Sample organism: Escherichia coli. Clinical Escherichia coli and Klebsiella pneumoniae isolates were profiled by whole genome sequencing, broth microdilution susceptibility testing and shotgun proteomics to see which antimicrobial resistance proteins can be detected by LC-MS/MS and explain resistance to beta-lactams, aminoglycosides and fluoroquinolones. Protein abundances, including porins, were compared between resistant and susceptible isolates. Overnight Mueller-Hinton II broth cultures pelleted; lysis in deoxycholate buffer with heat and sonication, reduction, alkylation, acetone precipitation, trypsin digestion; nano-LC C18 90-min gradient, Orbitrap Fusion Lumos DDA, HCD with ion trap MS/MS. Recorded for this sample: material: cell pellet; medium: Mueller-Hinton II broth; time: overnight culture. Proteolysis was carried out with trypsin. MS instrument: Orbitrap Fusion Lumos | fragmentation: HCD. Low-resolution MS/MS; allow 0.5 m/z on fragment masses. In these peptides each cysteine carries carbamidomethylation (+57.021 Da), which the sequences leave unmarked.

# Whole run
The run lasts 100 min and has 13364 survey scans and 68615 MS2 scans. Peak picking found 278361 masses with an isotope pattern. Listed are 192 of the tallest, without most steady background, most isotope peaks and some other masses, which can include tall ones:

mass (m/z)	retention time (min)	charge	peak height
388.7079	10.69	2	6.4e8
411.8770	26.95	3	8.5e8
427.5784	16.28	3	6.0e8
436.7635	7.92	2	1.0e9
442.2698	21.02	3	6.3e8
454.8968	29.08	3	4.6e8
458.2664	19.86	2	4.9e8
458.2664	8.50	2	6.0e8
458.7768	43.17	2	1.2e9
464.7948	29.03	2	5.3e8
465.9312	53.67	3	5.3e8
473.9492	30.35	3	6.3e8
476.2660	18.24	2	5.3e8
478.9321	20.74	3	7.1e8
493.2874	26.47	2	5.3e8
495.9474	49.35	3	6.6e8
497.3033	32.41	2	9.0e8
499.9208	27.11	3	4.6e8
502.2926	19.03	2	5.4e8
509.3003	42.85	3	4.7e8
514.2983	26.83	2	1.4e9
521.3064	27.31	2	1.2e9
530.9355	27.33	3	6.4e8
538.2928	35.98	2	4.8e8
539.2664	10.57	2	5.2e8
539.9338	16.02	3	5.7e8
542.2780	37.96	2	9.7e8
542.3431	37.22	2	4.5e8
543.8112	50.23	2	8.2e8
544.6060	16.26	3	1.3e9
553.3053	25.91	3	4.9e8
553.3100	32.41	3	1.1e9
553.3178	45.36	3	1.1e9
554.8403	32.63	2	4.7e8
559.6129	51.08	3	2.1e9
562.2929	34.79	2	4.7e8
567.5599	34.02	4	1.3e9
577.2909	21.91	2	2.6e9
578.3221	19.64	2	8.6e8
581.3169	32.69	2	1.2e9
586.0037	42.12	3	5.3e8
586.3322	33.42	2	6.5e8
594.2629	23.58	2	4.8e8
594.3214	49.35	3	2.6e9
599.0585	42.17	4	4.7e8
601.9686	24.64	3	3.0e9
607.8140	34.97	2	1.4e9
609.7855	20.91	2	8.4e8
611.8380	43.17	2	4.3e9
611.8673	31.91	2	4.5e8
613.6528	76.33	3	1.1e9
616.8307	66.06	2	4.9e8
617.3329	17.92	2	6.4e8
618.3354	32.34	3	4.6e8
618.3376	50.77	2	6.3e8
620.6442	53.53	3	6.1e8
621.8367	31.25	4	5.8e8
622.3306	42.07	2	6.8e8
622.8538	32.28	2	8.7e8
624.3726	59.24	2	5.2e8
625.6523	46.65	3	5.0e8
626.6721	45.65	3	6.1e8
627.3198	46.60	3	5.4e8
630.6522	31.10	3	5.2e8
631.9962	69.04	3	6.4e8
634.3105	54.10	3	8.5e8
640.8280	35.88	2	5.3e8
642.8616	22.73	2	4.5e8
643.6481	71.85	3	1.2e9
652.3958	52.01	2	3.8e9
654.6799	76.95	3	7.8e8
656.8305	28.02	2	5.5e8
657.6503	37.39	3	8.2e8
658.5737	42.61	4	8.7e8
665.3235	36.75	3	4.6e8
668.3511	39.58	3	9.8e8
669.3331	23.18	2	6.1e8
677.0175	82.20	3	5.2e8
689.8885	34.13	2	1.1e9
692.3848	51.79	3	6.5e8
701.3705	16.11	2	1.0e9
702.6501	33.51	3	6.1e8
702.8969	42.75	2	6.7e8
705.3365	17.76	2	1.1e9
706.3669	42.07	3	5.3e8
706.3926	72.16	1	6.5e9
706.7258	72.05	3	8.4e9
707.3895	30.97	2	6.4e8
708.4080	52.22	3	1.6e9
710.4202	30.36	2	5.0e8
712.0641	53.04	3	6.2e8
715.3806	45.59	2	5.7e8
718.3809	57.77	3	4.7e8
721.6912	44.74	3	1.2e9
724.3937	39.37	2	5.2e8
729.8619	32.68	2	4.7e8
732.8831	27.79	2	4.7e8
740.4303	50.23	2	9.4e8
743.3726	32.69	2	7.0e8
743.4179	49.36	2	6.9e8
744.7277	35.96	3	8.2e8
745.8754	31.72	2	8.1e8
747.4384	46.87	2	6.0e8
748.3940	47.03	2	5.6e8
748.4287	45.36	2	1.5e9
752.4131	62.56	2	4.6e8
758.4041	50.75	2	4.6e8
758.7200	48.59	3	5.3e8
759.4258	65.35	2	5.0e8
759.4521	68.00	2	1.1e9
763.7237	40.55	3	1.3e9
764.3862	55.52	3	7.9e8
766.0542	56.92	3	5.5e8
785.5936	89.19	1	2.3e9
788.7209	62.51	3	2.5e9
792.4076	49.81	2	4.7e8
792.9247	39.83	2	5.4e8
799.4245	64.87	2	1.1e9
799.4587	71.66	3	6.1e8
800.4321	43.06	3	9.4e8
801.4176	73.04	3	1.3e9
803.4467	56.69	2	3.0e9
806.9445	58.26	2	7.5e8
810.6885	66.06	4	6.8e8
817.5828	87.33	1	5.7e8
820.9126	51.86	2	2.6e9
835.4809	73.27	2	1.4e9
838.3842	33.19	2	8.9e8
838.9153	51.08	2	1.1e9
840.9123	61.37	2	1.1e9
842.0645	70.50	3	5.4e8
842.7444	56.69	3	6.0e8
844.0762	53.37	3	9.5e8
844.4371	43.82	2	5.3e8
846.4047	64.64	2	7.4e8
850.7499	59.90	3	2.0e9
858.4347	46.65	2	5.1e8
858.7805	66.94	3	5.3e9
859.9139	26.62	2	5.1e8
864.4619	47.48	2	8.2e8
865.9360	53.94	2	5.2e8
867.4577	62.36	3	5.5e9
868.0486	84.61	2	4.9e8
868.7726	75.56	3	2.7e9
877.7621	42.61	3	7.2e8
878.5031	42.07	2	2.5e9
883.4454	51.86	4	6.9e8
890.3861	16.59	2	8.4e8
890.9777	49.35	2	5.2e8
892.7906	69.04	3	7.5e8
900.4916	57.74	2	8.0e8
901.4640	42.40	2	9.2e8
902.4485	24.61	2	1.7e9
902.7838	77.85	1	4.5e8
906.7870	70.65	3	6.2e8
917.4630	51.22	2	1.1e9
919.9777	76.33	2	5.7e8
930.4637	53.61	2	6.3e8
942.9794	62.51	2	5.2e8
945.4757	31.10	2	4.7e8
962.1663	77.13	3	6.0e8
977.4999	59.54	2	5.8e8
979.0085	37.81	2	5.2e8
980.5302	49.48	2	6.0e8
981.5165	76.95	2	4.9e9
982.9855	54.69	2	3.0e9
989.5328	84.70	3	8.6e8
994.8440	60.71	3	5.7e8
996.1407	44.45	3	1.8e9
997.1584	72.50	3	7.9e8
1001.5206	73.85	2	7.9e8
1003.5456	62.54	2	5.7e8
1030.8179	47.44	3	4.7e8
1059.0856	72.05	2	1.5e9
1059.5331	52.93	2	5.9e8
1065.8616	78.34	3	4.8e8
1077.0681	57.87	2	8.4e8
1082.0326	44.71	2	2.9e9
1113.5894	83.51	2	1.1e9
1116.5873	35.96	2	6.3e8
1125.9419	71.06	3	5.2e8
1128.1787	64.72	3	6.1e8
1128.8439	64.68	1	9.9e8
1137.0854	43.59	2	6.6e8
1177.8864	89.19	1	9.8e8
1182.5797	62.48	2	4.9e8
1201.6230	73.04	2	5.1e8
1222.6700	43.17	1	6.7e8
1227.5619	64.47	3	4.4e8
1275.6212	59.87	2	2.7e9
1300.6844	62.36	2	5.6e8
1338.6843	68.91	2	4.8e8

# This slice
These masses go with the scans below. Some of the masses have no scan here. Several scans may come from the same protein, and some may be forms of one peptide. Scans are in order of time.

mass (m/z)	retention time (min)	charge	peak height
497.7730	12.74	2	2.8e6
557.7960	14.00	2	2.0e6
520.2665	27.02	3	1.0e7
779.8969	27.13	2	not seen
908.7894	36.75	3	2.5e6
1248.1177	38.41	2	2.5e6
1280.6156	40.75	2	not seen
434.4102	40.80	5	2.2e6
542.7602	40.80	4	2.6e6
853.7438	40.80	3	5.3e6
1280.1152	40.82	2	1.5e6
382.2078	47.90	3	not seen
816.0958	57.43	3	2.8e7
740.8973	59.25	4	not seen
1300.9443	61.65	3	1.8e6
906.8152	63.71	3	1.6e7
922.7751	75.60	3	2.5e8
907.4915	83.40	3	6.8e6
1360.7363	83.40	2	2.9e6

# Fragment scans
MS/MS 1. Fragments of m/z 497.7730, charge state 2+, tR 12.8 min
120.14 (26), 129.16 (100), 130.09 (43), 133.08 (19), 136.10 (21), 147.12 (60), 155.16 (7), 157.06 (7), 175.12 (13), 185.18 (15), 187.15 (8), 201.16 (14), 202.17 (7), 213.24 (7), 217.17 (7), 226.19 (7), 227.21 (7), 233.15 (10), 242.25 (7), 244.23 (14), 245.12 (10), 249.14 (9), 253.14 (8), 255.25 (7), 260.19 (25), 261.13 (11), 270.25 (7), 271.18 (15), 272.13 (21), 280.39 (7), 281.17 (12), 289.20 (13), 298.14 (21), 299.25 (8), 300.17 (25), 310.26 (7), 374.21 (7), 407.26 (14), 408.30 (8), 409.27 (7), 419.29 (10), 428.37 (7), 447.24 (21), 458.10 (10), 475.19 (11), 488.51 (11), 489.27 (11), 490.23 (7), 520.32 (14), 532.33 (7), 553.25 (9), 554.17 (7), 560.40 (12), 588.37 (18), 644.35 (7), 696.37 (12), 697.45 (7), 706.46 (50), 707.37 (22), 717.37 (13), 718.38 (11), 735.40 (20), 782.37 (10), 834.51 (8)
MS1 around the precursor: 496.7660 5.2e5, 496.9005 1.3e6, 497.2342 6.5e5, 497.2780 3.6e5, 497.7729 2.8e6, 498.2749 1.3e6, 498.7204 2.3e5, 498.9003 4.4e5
Interpretation: CKGEIFLK
Match confidence: 0.99
Assigned peaks:
imm F	120.14
y1-H2O	129.16
a1	133.08
y1	147.12
y2-H2O	242.25
y2	260.19
b2-H2O	271.18
b2-NH3	272.13
b2	289.20
y3	407.26
a4	447.24
b4-NH3	458.10
b4	475.19
y4	520.32
b5	588.37
y6	706.46
y6+i	707.37
b6-H2O	717.37
b6	735.40
y7	834.51

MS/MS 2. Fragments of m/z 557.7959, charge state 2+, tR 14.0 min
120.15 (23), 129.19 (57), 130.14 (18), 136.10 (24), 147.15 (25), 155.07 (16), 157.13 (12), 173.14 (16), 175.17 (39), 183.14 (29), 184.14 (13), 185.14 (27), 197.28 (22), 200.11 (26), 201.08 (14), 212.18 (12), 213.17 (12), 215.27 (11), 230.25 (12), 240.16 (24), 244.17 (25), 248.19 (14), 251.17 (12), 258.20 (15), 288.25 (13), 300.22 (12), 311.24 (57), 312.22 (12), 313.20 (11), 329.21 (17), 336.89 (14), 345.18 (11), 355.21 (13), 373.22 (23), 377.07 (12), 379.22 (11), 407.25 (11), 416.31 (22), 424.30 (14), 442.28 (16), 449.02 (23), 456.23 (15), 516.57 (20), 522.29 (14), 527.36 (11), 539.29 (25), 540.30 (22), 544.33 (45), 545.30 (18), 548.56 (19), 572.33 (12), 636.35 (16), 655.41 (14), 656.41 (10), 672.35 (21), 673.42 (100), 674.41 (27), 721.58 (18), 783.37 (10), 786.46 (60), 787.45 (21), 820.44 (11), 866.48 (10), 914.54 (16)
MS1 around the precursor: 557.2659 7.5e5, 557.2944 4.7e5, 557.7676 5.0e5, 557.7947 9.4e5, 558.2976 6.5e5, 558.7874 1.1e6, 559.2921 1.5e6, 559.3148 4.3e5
Interpretation: EAQIEQQLR
Match confidence: 0.99
Assigned peaks:
y1-H2O	157.13
a2	173.14
y1	175.17
b2-H2O	183.14
b2	201.08
y2	288.25
b3-H2O	311.24
b3	329.21
y3	416.31
b4-H2O	424.30
b4	442.28
y4-NH3	527.36
y4	544.33
y4+i	545.30
y5-H2O	655.41
y5	673.42
y5+i	674.41
y6	786.46
y6+i	787.45
y7	914.54

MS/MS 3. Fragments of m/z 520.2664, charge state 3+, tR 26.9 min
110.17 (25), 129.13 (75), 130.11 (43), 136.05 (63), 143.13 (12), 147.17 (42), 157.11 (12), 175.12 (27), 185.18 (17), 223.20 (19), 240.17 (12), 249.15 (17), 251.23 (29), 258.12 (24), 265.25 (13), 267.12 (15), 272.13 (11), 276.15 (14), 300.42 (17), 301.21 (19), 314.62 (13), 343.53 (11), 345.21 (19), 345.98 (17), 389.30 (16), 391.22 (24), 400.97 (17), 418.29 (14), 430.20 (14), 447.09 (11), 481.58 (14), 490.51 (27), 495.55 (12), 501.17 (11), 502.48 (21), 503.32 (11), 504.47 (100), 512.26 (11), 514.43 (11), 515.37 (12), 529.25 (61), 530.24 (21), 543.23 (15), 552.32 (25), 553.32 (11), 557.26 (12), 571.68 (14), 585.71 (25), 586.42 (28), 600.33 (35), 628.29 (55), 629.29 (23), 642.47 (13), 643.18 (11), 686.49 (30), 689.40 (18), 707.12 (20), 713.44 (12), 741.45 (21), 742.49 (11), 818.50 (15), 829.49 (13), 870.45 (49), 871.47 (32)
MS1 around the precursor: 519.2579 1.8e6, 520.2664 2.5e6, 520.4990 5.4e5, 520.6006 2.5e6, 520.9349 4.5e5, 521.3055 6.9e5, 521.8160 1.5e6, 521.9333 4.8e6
Interpretation: DREQVLEHYLEK
Match confidence: 0.99
Assigned peaks:
imm H	110.17
y1-H2O	129.13
imm Y	136.05
y1	147.17
y2-H2O	258.12
b4(2+)	265.25
b2	272.13
y2	276.15
y5(2+)	345.21
y3	389.30
b8(2+)	504.47
b4-NH3	512.26
prec-H2O(3+)	514.43
b4	529.25
b4+i	530.24
y4	552.32
y4+i	553.32
b9(2+)	585.71
a5	600.33
b5	628.29
b5+i	629.29
b10(2+)	642.47
y5	689.40
b11(2+)	707.12
b6	741.45
b6+i	742.49
y6	818.50
b7	870.45
b7+i	871.47

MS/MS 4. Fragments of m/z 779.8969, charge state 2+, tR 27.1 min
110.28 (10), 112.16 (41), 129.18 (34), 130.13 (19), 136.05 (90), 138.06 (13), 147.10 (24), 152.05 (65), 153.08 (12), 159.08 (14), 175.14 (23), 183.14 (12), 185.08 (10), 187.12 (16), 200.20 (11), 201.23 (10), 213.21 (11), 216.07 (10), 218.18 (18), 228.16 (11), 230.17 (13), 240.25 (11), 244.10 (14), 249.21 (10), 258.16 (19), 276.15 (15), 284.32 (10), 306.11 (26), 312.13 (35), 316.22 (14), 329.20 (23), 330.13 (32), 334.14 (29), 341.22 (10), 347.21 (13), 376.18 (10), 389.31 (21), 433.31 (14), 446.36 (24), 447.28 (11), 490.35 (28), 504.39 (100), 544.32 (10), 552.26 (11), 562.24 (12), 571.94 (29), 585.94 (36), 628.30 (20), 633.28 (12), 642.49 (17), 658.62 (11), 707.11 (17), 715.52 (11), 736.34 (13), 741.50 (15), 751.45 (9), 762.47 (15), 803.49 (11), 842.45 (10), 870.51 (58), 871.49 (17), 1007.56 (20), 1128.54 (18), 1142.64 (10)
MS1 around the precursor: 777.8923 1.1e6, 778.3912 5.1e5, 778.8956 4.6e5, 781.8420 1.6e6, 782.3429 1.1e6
The same neutral mass as scan 3, at another charge and at about the same time. Shared peaks include that scan's b6, b7, b8(2+), b9(2+), y1, y2, y3 and y4.
Interpretation: DREQVLEHYLEK
Match confidence: 0.99
Assigned peaks:
y1-H2O	129.18
imm Y	136.05
y1	147.10
a2	244.10
y2-H2O	258.16
y2	276.15
y3	389.31
b8(2+)	504.39
y4	552.26
b9(2+)	585.94
b5	628.30
b6	741.50
a7	842.45
b7	870.51
b7+i	871.49
b8	1007.56
a9	1142.64

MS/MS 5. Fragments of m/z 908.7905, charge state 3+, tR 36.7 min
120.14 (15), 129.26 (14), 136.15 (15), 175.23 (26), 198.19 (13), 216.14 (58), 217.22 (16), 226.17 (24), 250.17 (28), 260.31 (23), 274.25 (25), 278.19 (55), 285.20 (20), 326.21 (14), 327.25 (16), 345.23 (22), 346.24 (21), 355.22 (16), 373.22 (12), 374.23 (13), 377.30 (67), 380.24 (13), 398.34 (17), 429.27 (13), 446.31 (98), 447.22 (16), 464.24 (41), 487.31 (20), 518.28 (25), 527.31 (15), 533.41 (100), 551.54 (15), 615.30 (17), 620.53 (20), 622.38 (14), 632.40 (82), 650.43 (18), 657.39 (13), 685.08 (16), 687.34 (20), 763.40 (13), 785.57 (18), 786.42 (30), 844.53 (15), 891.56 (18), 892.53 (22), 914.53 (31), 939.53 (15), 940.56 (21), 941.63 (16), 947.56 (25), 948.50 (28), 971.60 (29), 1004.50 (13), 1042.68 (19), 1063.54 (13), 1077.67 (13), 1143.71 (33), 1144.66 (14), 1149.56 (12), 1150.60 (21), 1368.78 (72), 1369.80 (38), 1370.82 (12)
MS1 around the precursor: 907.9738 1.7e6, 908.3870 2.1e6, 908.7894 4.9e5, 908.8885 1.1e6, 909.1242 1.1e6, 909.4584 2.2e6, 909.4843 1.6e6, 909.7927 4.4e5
Interpretation: HFIECVQNQTVPQTAGEQAVLAQR
Match confidence: 0.99
Assigned peaks:
imm F	120.14
y1	175.23
b2	285.20
y3	374.23
b3-H2O	380.24
b3	398.34
y4	487.31
b4	527.31
y6	657.39
y13(2+)	685.08
b5	687.34
y7	785.57
b6	786.42
y8 or b7	914.53
y9	971.60
y10	1042.68
y11	1143.71
y11+i	1144.66
y13	1368.78
y13+i	1369.80

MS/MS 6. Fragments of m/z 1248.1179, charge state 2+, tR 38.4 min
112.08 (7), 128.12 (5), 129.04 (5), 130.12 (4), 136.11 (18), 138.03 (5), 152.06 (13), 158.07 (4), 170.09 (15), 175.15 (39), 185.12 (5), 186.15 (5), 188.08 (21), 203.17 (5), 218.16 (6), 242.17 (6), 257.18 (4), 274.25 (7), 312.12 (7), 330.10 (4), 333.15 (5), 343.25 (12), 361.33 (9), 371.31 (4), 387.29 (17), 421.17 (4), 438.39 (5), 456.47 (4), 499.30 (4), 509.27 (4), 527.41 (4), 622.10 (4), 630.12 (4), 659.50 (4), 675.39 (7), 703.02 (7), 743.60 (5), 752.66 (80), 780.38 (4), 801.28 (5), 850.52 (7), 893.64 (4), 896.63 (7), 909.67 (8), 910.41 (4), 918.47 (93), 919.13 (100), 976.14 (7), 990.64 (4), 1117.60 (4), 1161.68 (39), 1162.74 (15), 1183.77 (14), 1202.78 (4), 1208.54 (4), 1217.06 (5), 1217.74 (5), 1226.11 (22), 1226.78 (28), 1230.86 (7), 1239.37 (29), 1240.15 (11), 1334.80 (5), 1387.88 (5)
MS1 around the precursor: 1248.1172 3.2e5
Interpretation: TTGTLADGCDVSRPGNLTYEIVR
Match confidence: 0.99
Assigned peaks:
imm Y	136.11
y1-NH3	158.07
y1 or a2	175.15
b2-H2O	185.12
b2	203.17
b3-H2O	242.17
y2-NH3	257.18
y2	274.25
a4	333.15
b4-H2O	343.25
b4	361.33
y3	387.29
y4-NH3	499.30
b6-H2O	527.41
y12(2+)	703.02
y13(2+)	752.66
y6	780.38
y7	893.64
y16-H2O(2+)	909.67
y16(2+)	918.47
y17(2+)	976.14
y10	1161.68
y10+i	1162.74
prec-H2O(2+)	1239.37
b13	1334.80
y12-NH3	1387.88

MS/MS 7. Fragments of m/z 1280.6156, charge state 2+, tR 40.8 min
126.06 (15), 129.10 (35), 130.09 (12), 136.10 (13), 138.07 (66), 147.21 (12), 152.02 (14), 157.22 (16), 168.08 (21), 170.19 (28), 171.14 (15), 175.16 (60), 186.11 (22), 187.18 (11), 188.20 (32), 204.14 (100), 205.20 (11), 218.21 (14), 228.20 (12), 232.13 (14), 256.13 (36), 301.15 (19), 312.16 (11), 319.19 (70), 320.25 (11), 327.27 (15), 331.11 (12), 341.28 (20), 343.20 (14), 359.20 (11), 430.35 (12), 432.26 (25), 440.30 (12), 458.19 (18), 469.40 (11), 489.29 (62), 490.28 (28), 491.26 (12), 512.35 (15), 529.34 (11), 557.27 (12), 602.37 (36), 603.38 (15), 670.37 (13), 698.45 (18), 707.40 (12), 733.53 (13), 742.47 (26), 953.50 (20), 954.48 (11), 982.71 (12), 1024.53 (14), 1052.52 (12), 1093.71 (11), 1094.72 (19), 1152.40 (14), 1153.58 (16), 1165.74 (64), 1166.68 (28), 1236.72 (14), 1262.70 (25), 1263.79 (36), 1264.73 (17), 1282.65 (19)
Interpretation: GVVACSAGNHAQGVSLSCAMLGIDGK isolated at M+1
Match confidence: 0.98
Assigned peaks:
a2	129.10
y1	147.21
b2	157.22
y2-H2O	186.11
y2	204.14
a3	228.20
b3	256.13
y3-H2O	301.15
y3	319.19
b4	327.27
y4	432.26
y5	489.29
y5+i	490.28
y6	602.37
y6+i	603.38
b15(2+)	698.45
y7	733.53
b10	953.50
b10+i	954.48
b11	1024.53

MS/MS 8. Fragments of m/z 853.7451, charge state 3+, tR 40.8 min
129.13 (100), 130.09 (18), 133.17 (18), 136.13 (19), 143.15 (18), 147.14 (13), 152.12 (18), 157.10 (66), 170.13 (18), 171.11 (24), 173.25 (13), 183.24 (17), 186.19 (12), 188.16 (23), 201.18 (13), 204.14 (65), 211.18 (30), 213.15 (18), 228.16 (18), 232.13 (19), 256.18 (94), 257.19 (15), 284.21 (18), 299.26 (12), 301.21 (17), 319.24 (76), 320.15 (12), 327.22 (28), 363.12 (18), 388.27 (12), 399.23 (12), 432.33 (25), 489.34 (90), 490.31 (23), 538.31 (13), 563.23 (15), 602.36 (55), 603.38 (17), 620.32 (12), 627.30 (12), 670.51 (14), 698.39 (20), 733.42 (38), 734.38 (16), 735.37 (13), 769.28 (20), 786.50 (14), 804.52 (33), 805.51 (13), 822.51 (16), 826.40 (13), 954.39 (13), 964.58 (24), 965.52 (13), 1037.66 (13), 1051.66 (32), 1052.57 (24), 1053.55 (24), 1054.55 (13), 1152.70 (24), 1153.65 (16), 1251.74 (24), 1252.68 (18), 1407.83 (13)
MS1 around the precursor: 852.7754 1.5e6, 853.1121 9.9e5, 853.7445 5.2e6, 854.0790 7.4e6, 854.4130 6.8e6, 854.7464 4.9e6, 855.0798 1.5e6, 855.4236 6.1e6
Interpretation: GVVACSAGNHAQGVSLSCAMLGIDGK
Match confidence: 0.99
Assigned peaks:
a2 or y1-H2O	129.13
y1	147.14
b2	157.10
y2-H2O	186.19
y2	204.14
a3	228.16
b3	256.18
a4	299.26
y3-H2O	301.21
y3	319.24
b4	327.22
y4	432.33
y5	489.34
y5+i	490.31
y6	602.36
y6+i	603.38
y18(3+)	620.32
b7-H2O	627.30
b15(2+)	698.39
y7	733.42
y7+i	734.38
y8-H2O	786.50
y8	804.52
y8+i	805.51
y9	964.58
y9+i	965.52
y10	1051.66
y10+i	1052.57
y23(2+) or b12	1152.70
y12 or y25(2+)	1251.74
y14	1407.83

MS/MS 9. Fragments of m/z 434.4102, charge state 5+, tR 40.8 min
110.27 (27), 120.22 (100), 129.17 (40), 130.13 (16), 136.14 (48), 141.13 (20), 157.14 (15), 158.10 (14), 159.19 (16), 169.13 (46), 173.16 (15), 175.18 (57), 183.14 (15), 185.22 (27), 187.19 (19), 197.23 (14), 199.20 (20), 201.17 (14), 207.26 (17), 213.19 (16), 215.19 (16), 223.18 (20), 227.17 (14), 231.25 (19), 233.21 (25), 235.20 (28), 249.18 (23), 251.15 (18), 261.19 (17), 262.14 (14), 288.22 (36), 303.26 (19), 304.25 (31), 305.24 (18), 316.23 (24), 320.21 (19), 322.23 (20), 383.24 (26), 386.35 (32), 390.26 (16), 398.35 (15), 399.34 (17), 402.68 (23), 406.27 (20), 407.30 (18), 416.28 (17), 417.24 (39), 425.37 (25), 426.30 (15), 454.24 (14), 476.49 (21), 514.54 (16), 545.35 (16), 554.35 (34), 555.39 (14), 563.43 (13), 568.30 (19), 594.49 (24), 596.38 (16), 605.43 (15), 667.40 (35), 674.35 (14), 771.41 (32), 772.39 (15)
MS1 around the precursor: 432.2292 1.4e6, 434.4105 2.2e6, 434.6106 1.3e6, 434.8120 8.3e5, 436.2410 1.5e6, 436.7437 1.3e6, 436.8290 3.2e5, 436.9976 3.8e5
Interpretation: EDRANELMEEFHIEHLR
Match confidence: 0.99
Assigned peaks:
imm F	120.22
y1-H2O	157.14
y1	175.18
b3(2+)	201.17
y2	288.22
b3-H2O	383.24
y3	425.37
b4-H2O	454.24
y7(2+)	476.49
y4	554.35
y4+i	555.39
b5-H2O	568.30
y9(2+)	605.43
y5	667.40

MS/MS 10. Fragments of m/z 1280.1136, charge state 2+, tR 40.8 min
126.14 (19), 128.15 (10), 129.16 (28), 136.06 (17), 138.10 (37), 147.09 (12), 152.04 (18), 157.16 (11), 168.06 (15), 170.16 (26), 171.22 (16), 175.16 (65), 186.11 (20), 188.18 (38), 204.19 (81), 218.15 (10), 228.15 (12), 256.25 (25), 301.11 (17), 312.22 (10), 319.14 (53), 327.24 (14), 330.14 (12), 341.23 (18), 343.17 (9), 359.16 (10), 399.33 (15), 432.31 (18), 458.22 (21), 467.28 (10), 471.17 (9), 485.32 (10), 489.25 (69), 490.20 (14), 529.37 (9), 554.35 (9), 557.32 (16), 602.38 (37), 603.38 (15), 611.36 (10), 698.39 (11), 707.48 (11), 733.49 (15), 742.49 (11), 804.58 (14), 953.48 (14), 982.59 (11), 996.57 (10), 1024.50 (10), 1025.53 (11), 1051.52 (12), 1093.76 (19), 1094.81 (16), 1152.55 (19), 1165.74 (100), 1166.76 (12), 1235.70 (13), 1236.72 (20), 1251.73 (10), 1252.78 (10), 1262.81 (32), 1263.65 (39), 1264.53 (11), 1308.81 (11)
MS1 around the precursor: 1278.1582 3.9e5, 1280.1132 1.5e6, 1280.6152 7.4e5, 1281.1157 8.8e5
The same neutral mass as scan 8, in a different charge state and at about the same time. Shared peaks include scan 8's y2, y3, y4, y5, y6, y7, y8 and y10.
Interpretation: GVVACSAGNHAQGVSLSCAMLGIDGK
Match confidence: 0.99
Assigned peaks:
a2 or y1-H2O	129.16
y1	147.09
b2	157.16
y2-H2O	186.11
y2	204.19
a3	228.15
b3	256.25
y3	319.14
b4	327.24
y4	432.31
y5	489.25
y5+i	490.20
y6	602.38
y6+i	603.38
b15(2+)	698.39
y7	733.49
y8	804.58
b10	953.48
a11	996.57
b11	1024.50
y10	1051.52
b12	1152.55
y12 or y25(2+)	1251.73

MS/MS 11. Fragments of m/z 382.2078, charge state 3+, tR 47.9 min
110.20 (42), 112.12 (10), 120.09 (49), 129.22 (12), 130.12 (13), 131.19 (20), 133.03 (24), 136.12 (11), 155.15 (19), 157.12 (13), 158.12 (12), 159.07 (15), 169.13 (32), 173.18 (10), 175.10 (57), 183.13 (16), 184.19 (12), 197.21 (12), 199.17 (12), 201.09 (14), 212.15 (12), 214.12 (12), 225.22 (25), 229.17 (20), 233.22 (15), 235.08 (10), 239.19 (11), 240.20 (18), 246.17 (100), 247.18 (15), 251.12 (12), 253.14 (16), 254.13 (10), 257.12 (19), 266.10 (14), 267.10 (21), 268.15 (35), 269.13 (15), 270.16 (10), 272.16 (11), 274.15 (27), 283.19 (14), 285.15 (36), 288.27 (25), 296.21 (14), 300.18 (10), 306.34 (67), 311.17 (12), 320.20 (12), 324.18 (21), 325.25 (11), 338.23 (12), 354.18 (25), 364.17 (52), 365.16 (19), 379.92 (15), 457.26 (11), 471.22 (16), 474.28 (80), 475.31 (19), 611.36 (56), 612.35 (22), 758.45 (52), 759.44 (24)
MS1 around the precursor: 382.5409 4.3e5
Interpretation: LCLFHWLR
Match confidence: 0.99
Assigned peaks:
imm H	110.20
imm F	120.09
y1-H2O	157.12
imm W	159.07
y1	175.10
a2	246.17
b2	274.15
y2	288.27
y4(2+)	306.34
y5(2+)	379.92
y3-NH3	457.26
y3	474.28
y3+i	475.31
y4	611.36
y4+i	612.35
y5	758.45
y5+i	759.44

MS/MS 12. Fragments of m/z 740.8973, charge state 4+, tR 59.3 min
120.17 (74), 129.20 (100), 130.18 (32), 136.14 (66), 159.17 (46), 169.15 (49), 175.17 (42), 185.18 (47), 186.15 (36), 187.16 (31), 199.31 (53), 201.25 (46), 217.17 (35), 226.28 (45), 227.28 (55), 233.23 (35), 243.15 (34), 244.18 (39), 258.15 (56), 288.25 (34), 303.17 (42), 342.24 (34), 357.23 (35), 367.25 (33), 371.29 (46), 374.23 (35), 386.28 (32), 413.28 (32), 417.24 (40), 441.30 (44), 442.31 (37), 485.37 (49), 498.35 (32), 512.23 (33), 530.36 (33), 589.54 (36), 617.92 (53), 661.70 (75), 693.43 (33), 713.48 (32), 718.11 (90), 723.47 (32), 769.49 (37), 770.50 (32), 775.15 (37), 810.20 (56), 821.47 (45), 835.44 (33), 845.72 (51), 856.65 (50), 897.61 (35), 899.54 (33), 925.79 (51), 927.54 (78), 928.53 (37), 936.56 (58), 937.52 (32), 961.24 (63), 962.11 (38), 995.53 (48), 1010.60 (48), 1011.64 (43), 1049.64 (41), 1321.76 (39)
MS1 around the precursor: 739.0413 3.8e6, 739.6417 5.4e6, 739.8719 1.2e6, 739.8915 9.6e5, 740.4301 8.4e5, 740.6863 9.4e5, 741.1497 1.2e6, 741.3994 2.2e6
Interpretation: NKVVTEGAGALACAALLSGKLDQYIQNR
Match confidence: 0.99
Assigned peaks:
imm Y	136.14
y1	175.17
b2	243.15
b3	342.24
y3	417.24
b4	441.30
y4	530.36
y5	693.43
y14(2+)	810.20
y6	821.47
y15(2+)	845.72
b9	856.65
y16(2+)	925.79
b10	927.54
b10+i	928.53
y7	936.56
y7+i	937.52
y17(2+)	961.24
y8	1049.64
y11	1321.76

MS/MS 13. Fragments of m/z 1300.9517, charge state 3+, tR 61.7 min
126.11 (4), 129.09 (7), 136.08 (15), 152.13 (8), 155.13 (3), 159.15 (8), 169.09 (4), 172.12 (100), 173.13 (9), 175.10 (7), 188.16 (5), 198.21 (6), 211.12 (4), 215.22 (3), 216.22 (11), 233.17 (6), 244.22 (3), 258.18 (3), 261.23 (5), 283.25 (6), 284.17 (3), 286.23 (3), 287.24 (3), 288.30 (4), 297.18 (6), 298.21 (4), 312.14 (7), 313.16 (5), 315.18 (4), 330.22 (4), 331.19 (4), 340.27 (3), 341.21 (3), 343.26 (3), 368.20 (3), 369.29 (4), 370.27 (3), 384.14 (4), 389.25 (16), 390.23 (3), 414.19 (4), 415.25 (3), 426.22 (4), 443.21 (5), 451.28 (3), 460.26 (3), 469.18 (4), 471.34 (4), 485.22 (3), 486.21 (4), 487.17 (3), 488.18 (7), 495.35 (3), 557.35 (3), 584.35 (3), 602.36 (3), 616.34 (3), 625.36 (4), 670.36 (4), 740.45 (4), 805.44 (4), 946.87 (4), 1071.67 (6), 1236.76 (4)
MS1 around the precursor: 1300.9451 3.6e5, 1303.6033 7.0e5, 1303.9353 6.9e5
Interpretation: ASLDGGTLLTNDAGEMLFAEHHFSAGPLQITTCMHR isolated at M+2
Match confidence: 0.55
Assigned peaks:
b2	159.15
y1	175.10
a3	244.22
y2	312.14
y3	443.21
b7-H2O	584.35
b7	602.36
y6	805.44

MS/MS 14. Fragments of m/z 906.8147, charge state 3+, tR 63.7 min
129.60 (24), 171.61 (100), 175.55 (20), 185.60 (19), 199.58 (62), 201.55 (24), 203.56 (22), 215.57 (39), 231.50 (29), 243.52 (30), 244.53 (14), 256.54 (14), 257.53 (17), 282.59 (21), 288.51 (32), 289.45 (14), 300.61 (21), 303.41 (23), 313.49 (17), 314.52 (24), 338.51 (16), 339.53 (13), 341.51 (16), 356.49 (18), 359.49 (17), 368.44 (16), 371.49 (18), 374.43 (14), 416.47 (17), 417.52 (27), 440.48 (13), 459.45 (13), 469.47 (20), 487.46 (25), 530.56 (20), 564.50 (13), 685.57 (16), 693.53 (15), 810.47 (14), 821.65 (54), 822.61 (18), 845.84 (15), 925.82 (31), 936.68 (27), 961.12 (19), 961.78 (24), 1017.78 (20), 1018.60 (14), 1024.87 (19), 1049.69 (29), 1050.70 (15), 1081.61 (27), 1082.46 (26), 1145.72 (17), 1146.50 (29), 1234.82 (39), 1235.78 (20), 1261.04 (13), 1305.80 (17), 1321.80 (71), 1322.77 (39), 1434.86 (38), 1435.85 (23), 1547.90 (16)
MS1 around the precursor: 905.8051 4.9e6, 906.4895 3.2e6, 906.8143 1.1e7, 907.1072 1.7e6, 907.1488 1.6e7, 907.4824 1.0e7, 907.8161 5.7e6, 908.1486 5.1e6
Relative to scan 12, the neutral mass is about 242.14 Da lighter. Recurring here: scan 12's y5, y6, y7, y8, y11, y15(2+), y16(2+) and y17(2+). Moved by the same mass: scan 12's b4 to 199.58 (b2 here), b10 to 685.57 (b8 here).
Interpretation: VVTEGAGALACAALLSGKLDQYIQNR
Match confidence: 0.99
Assigned peaks:
b2	199.58
b4(2+)	215.57
y3	417.52
y4	530.56
b8	685.57
y5	693.53
y6	821.65
y6+i	822.61
y15(2+)	845.84
y16(2+)	925.82
y7	936.68
y17(2+)	961.12
y18(2+)	1017.78
y8	1049.69
y8+i	1050.70
y20(2+)	1081.61
y22(2+)	1145.72
y10	1234.82
y10+i	1235.78
y24(2+)	1261.04
y11	1321.80
y11+i	1322.77
y12	1434.86
y12+i	1435.85
y13	1547.90

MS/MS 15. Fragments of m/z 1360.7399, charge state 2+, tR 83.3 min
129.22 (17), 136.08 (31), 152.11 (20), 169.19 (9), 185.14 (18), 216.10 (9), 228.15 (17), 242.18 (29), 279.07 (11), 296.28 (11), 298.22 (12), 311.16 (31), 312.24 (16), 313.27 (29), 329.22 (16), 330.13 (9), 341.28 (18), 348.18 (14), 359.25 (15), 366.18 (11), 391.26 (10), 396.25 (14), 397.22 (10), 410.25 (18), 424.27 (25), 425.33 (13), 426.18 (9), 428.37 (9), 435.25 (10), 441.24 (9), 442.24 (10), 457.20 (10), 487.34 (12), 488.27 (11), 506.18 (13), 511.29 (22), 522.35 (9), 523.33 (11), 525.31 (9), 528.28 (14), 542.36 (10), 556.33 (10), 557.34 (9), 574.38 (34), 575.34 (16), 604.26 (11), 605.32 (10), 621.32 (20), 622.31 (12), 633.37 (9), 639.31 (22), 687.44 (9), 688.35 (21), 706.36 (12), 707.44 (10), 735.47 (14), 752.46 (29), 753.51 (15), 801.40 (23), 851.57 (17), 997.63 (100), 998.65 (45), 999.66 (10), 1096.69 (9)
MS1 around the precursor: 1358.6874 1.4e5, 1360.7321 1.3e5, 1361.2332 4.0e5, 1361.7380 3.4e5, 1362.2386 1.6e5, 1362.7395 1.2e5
Interpretation: IAGVYDSLYTAIENNVPVNLSQLVK
Match confidence: 0.90
Assigned peaks:
y1-H2O	129.22
imm Y	136.08
b2	185.14
y2-H2O	228.15
b3	242.18
a4	313.27
b4	341.28
y3	359.25
y4	487.34
y5-H2O	556.33
y5	574.38
y5+i	575.34
y6	687.44
b7-H2O	688.35
b7	706.36
b8-H2O or y7	801.40
y9	997.63
y9+i	998.65
y10	1096.69

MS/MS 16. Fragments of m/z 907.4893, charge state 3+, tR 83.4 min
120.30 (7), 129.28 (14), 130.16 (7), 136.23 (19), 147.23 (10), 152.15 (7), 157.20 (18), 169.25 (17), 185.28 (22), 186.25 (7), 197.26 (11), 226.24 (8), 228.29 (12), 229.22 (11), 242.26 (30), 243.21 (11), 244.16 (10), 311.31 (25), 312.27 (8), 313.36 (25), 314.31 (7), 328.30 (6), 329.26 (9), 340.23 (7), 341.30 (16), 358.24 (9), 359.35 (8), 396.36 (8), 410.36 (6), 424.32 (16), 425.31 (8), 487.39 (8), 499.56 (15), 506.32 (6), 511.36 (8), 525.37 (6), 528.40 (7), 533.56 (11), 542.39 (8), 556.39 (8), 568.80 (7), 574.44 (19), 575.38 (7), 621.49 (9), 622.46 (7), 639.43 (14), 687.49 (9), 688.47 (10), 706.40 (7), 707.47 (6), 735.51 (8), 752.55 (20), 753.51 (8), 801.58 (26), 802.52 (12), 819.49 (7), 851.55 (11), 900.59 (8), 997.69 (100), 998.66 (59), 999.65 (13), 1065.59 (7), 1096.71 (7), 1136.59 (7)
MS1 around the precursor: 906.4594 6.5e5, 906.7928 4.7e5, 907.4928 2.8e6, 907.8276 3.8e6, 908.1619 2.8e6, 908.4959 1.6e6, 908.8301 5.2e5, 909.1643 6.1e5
The same neutral mass as scan 15, in a different charge state and at about the same time. Recurring here: that scan's b3, b4, b7, y4, y5, y6, y9 and y10.
Interpretation: IAGVYDSLYTAIENNVPVNLSQLVK
Match confidence: 0.99
Assigned peaks:
imm Y	136.23
y1	147.23
a2	157.20
b2	185.28
y2-H2O	228.29
b3	242.26
b4	341.30
y4	487.39
y9(2+)	499.56
y5-H2O	556.39
y5	574.44
y5+i	575.38
y6	687.49
b7-H2O	688.47
b7	706.40
y7	801.58
y7+i	802.52
b8	819.49
y8	900.59
y9	997.69
y9+i	998.66
y10	1096.71
b11-H2O	1136.59

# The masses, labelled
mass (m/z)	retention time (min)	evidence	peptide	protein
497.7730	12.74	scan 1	CKGEIFLK	tdcB
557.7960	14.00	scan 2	EAQIEQQLR	csiE
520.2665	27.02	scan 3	DREQVLEHYLEK	hycA
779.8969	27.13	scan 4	DREQVLEHYLEK	hycA
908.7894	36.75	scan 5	HFIECVQNQTVPQTAGEQAVLAQR	yceM
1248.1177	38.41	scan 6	TTGTLADGCDVSRPGNLTYEIVR	tdcB
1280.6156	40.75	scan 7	GVVACSAGNHAQGVSLSCAMLGIDGK isolated at M+1	tdcB
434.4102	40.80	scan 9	EDRANELMEEFHIEHLR	lptB
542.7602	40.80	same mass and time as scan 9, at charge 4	EDRANELMEEFHIEHLR	lptB
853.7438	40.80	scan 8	GVVACSAGNHAQGVSLSCAMLGIDGK	tdcB
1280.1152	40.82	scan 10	GVVACSAGNHAQGVSLSCAMLGIDGK	tdcB
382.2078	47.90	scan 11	LCLFHWLR	csiE
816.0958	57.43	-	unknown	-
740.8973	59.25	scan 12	NKVVTEGAGALACAALLSGKLDQYIQNR	tdcB
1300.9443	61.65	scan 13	ASLDGGTLLTNDAGEMLFAEHHFSAGPLQITTCMHR isolated at M+2 (uncertain)	yceM, if the peptide is right
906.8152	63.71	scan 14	VVTEGAGALACAALLSGKLDQYIQNR	tdcB
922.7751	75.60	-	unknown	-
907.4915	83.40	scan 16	IAGVYDSLYTAIENNVPVNLSQLVK	hycA
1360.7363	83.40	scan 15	IAGVYDSLYTAIENNVPVNLSQLVK	hycA

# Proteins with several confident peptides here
- Scans 1, 6, 7, 8, 10, 12 and 14: 5 peptides of L-threonine dehydratase catabolic TdcB (tdcB, P0AGF8). These scans cover residues 40-47, 77-102, 230-252 and 277-304 of its 329 residues.
- Scans 2 and 11: 2 peptides of Stationary phase-inducible protein CsiE (csiE, P54901). These scans cover residues 85-92 and 352-360 of its 426 residues.
- Scans 3, 4, 15 and 16: 2 peptides of Formate hydrogenlyase regulatory protein HycA (hycA, P0AEV5). These scans cover residues 111-147 of its 153 residues.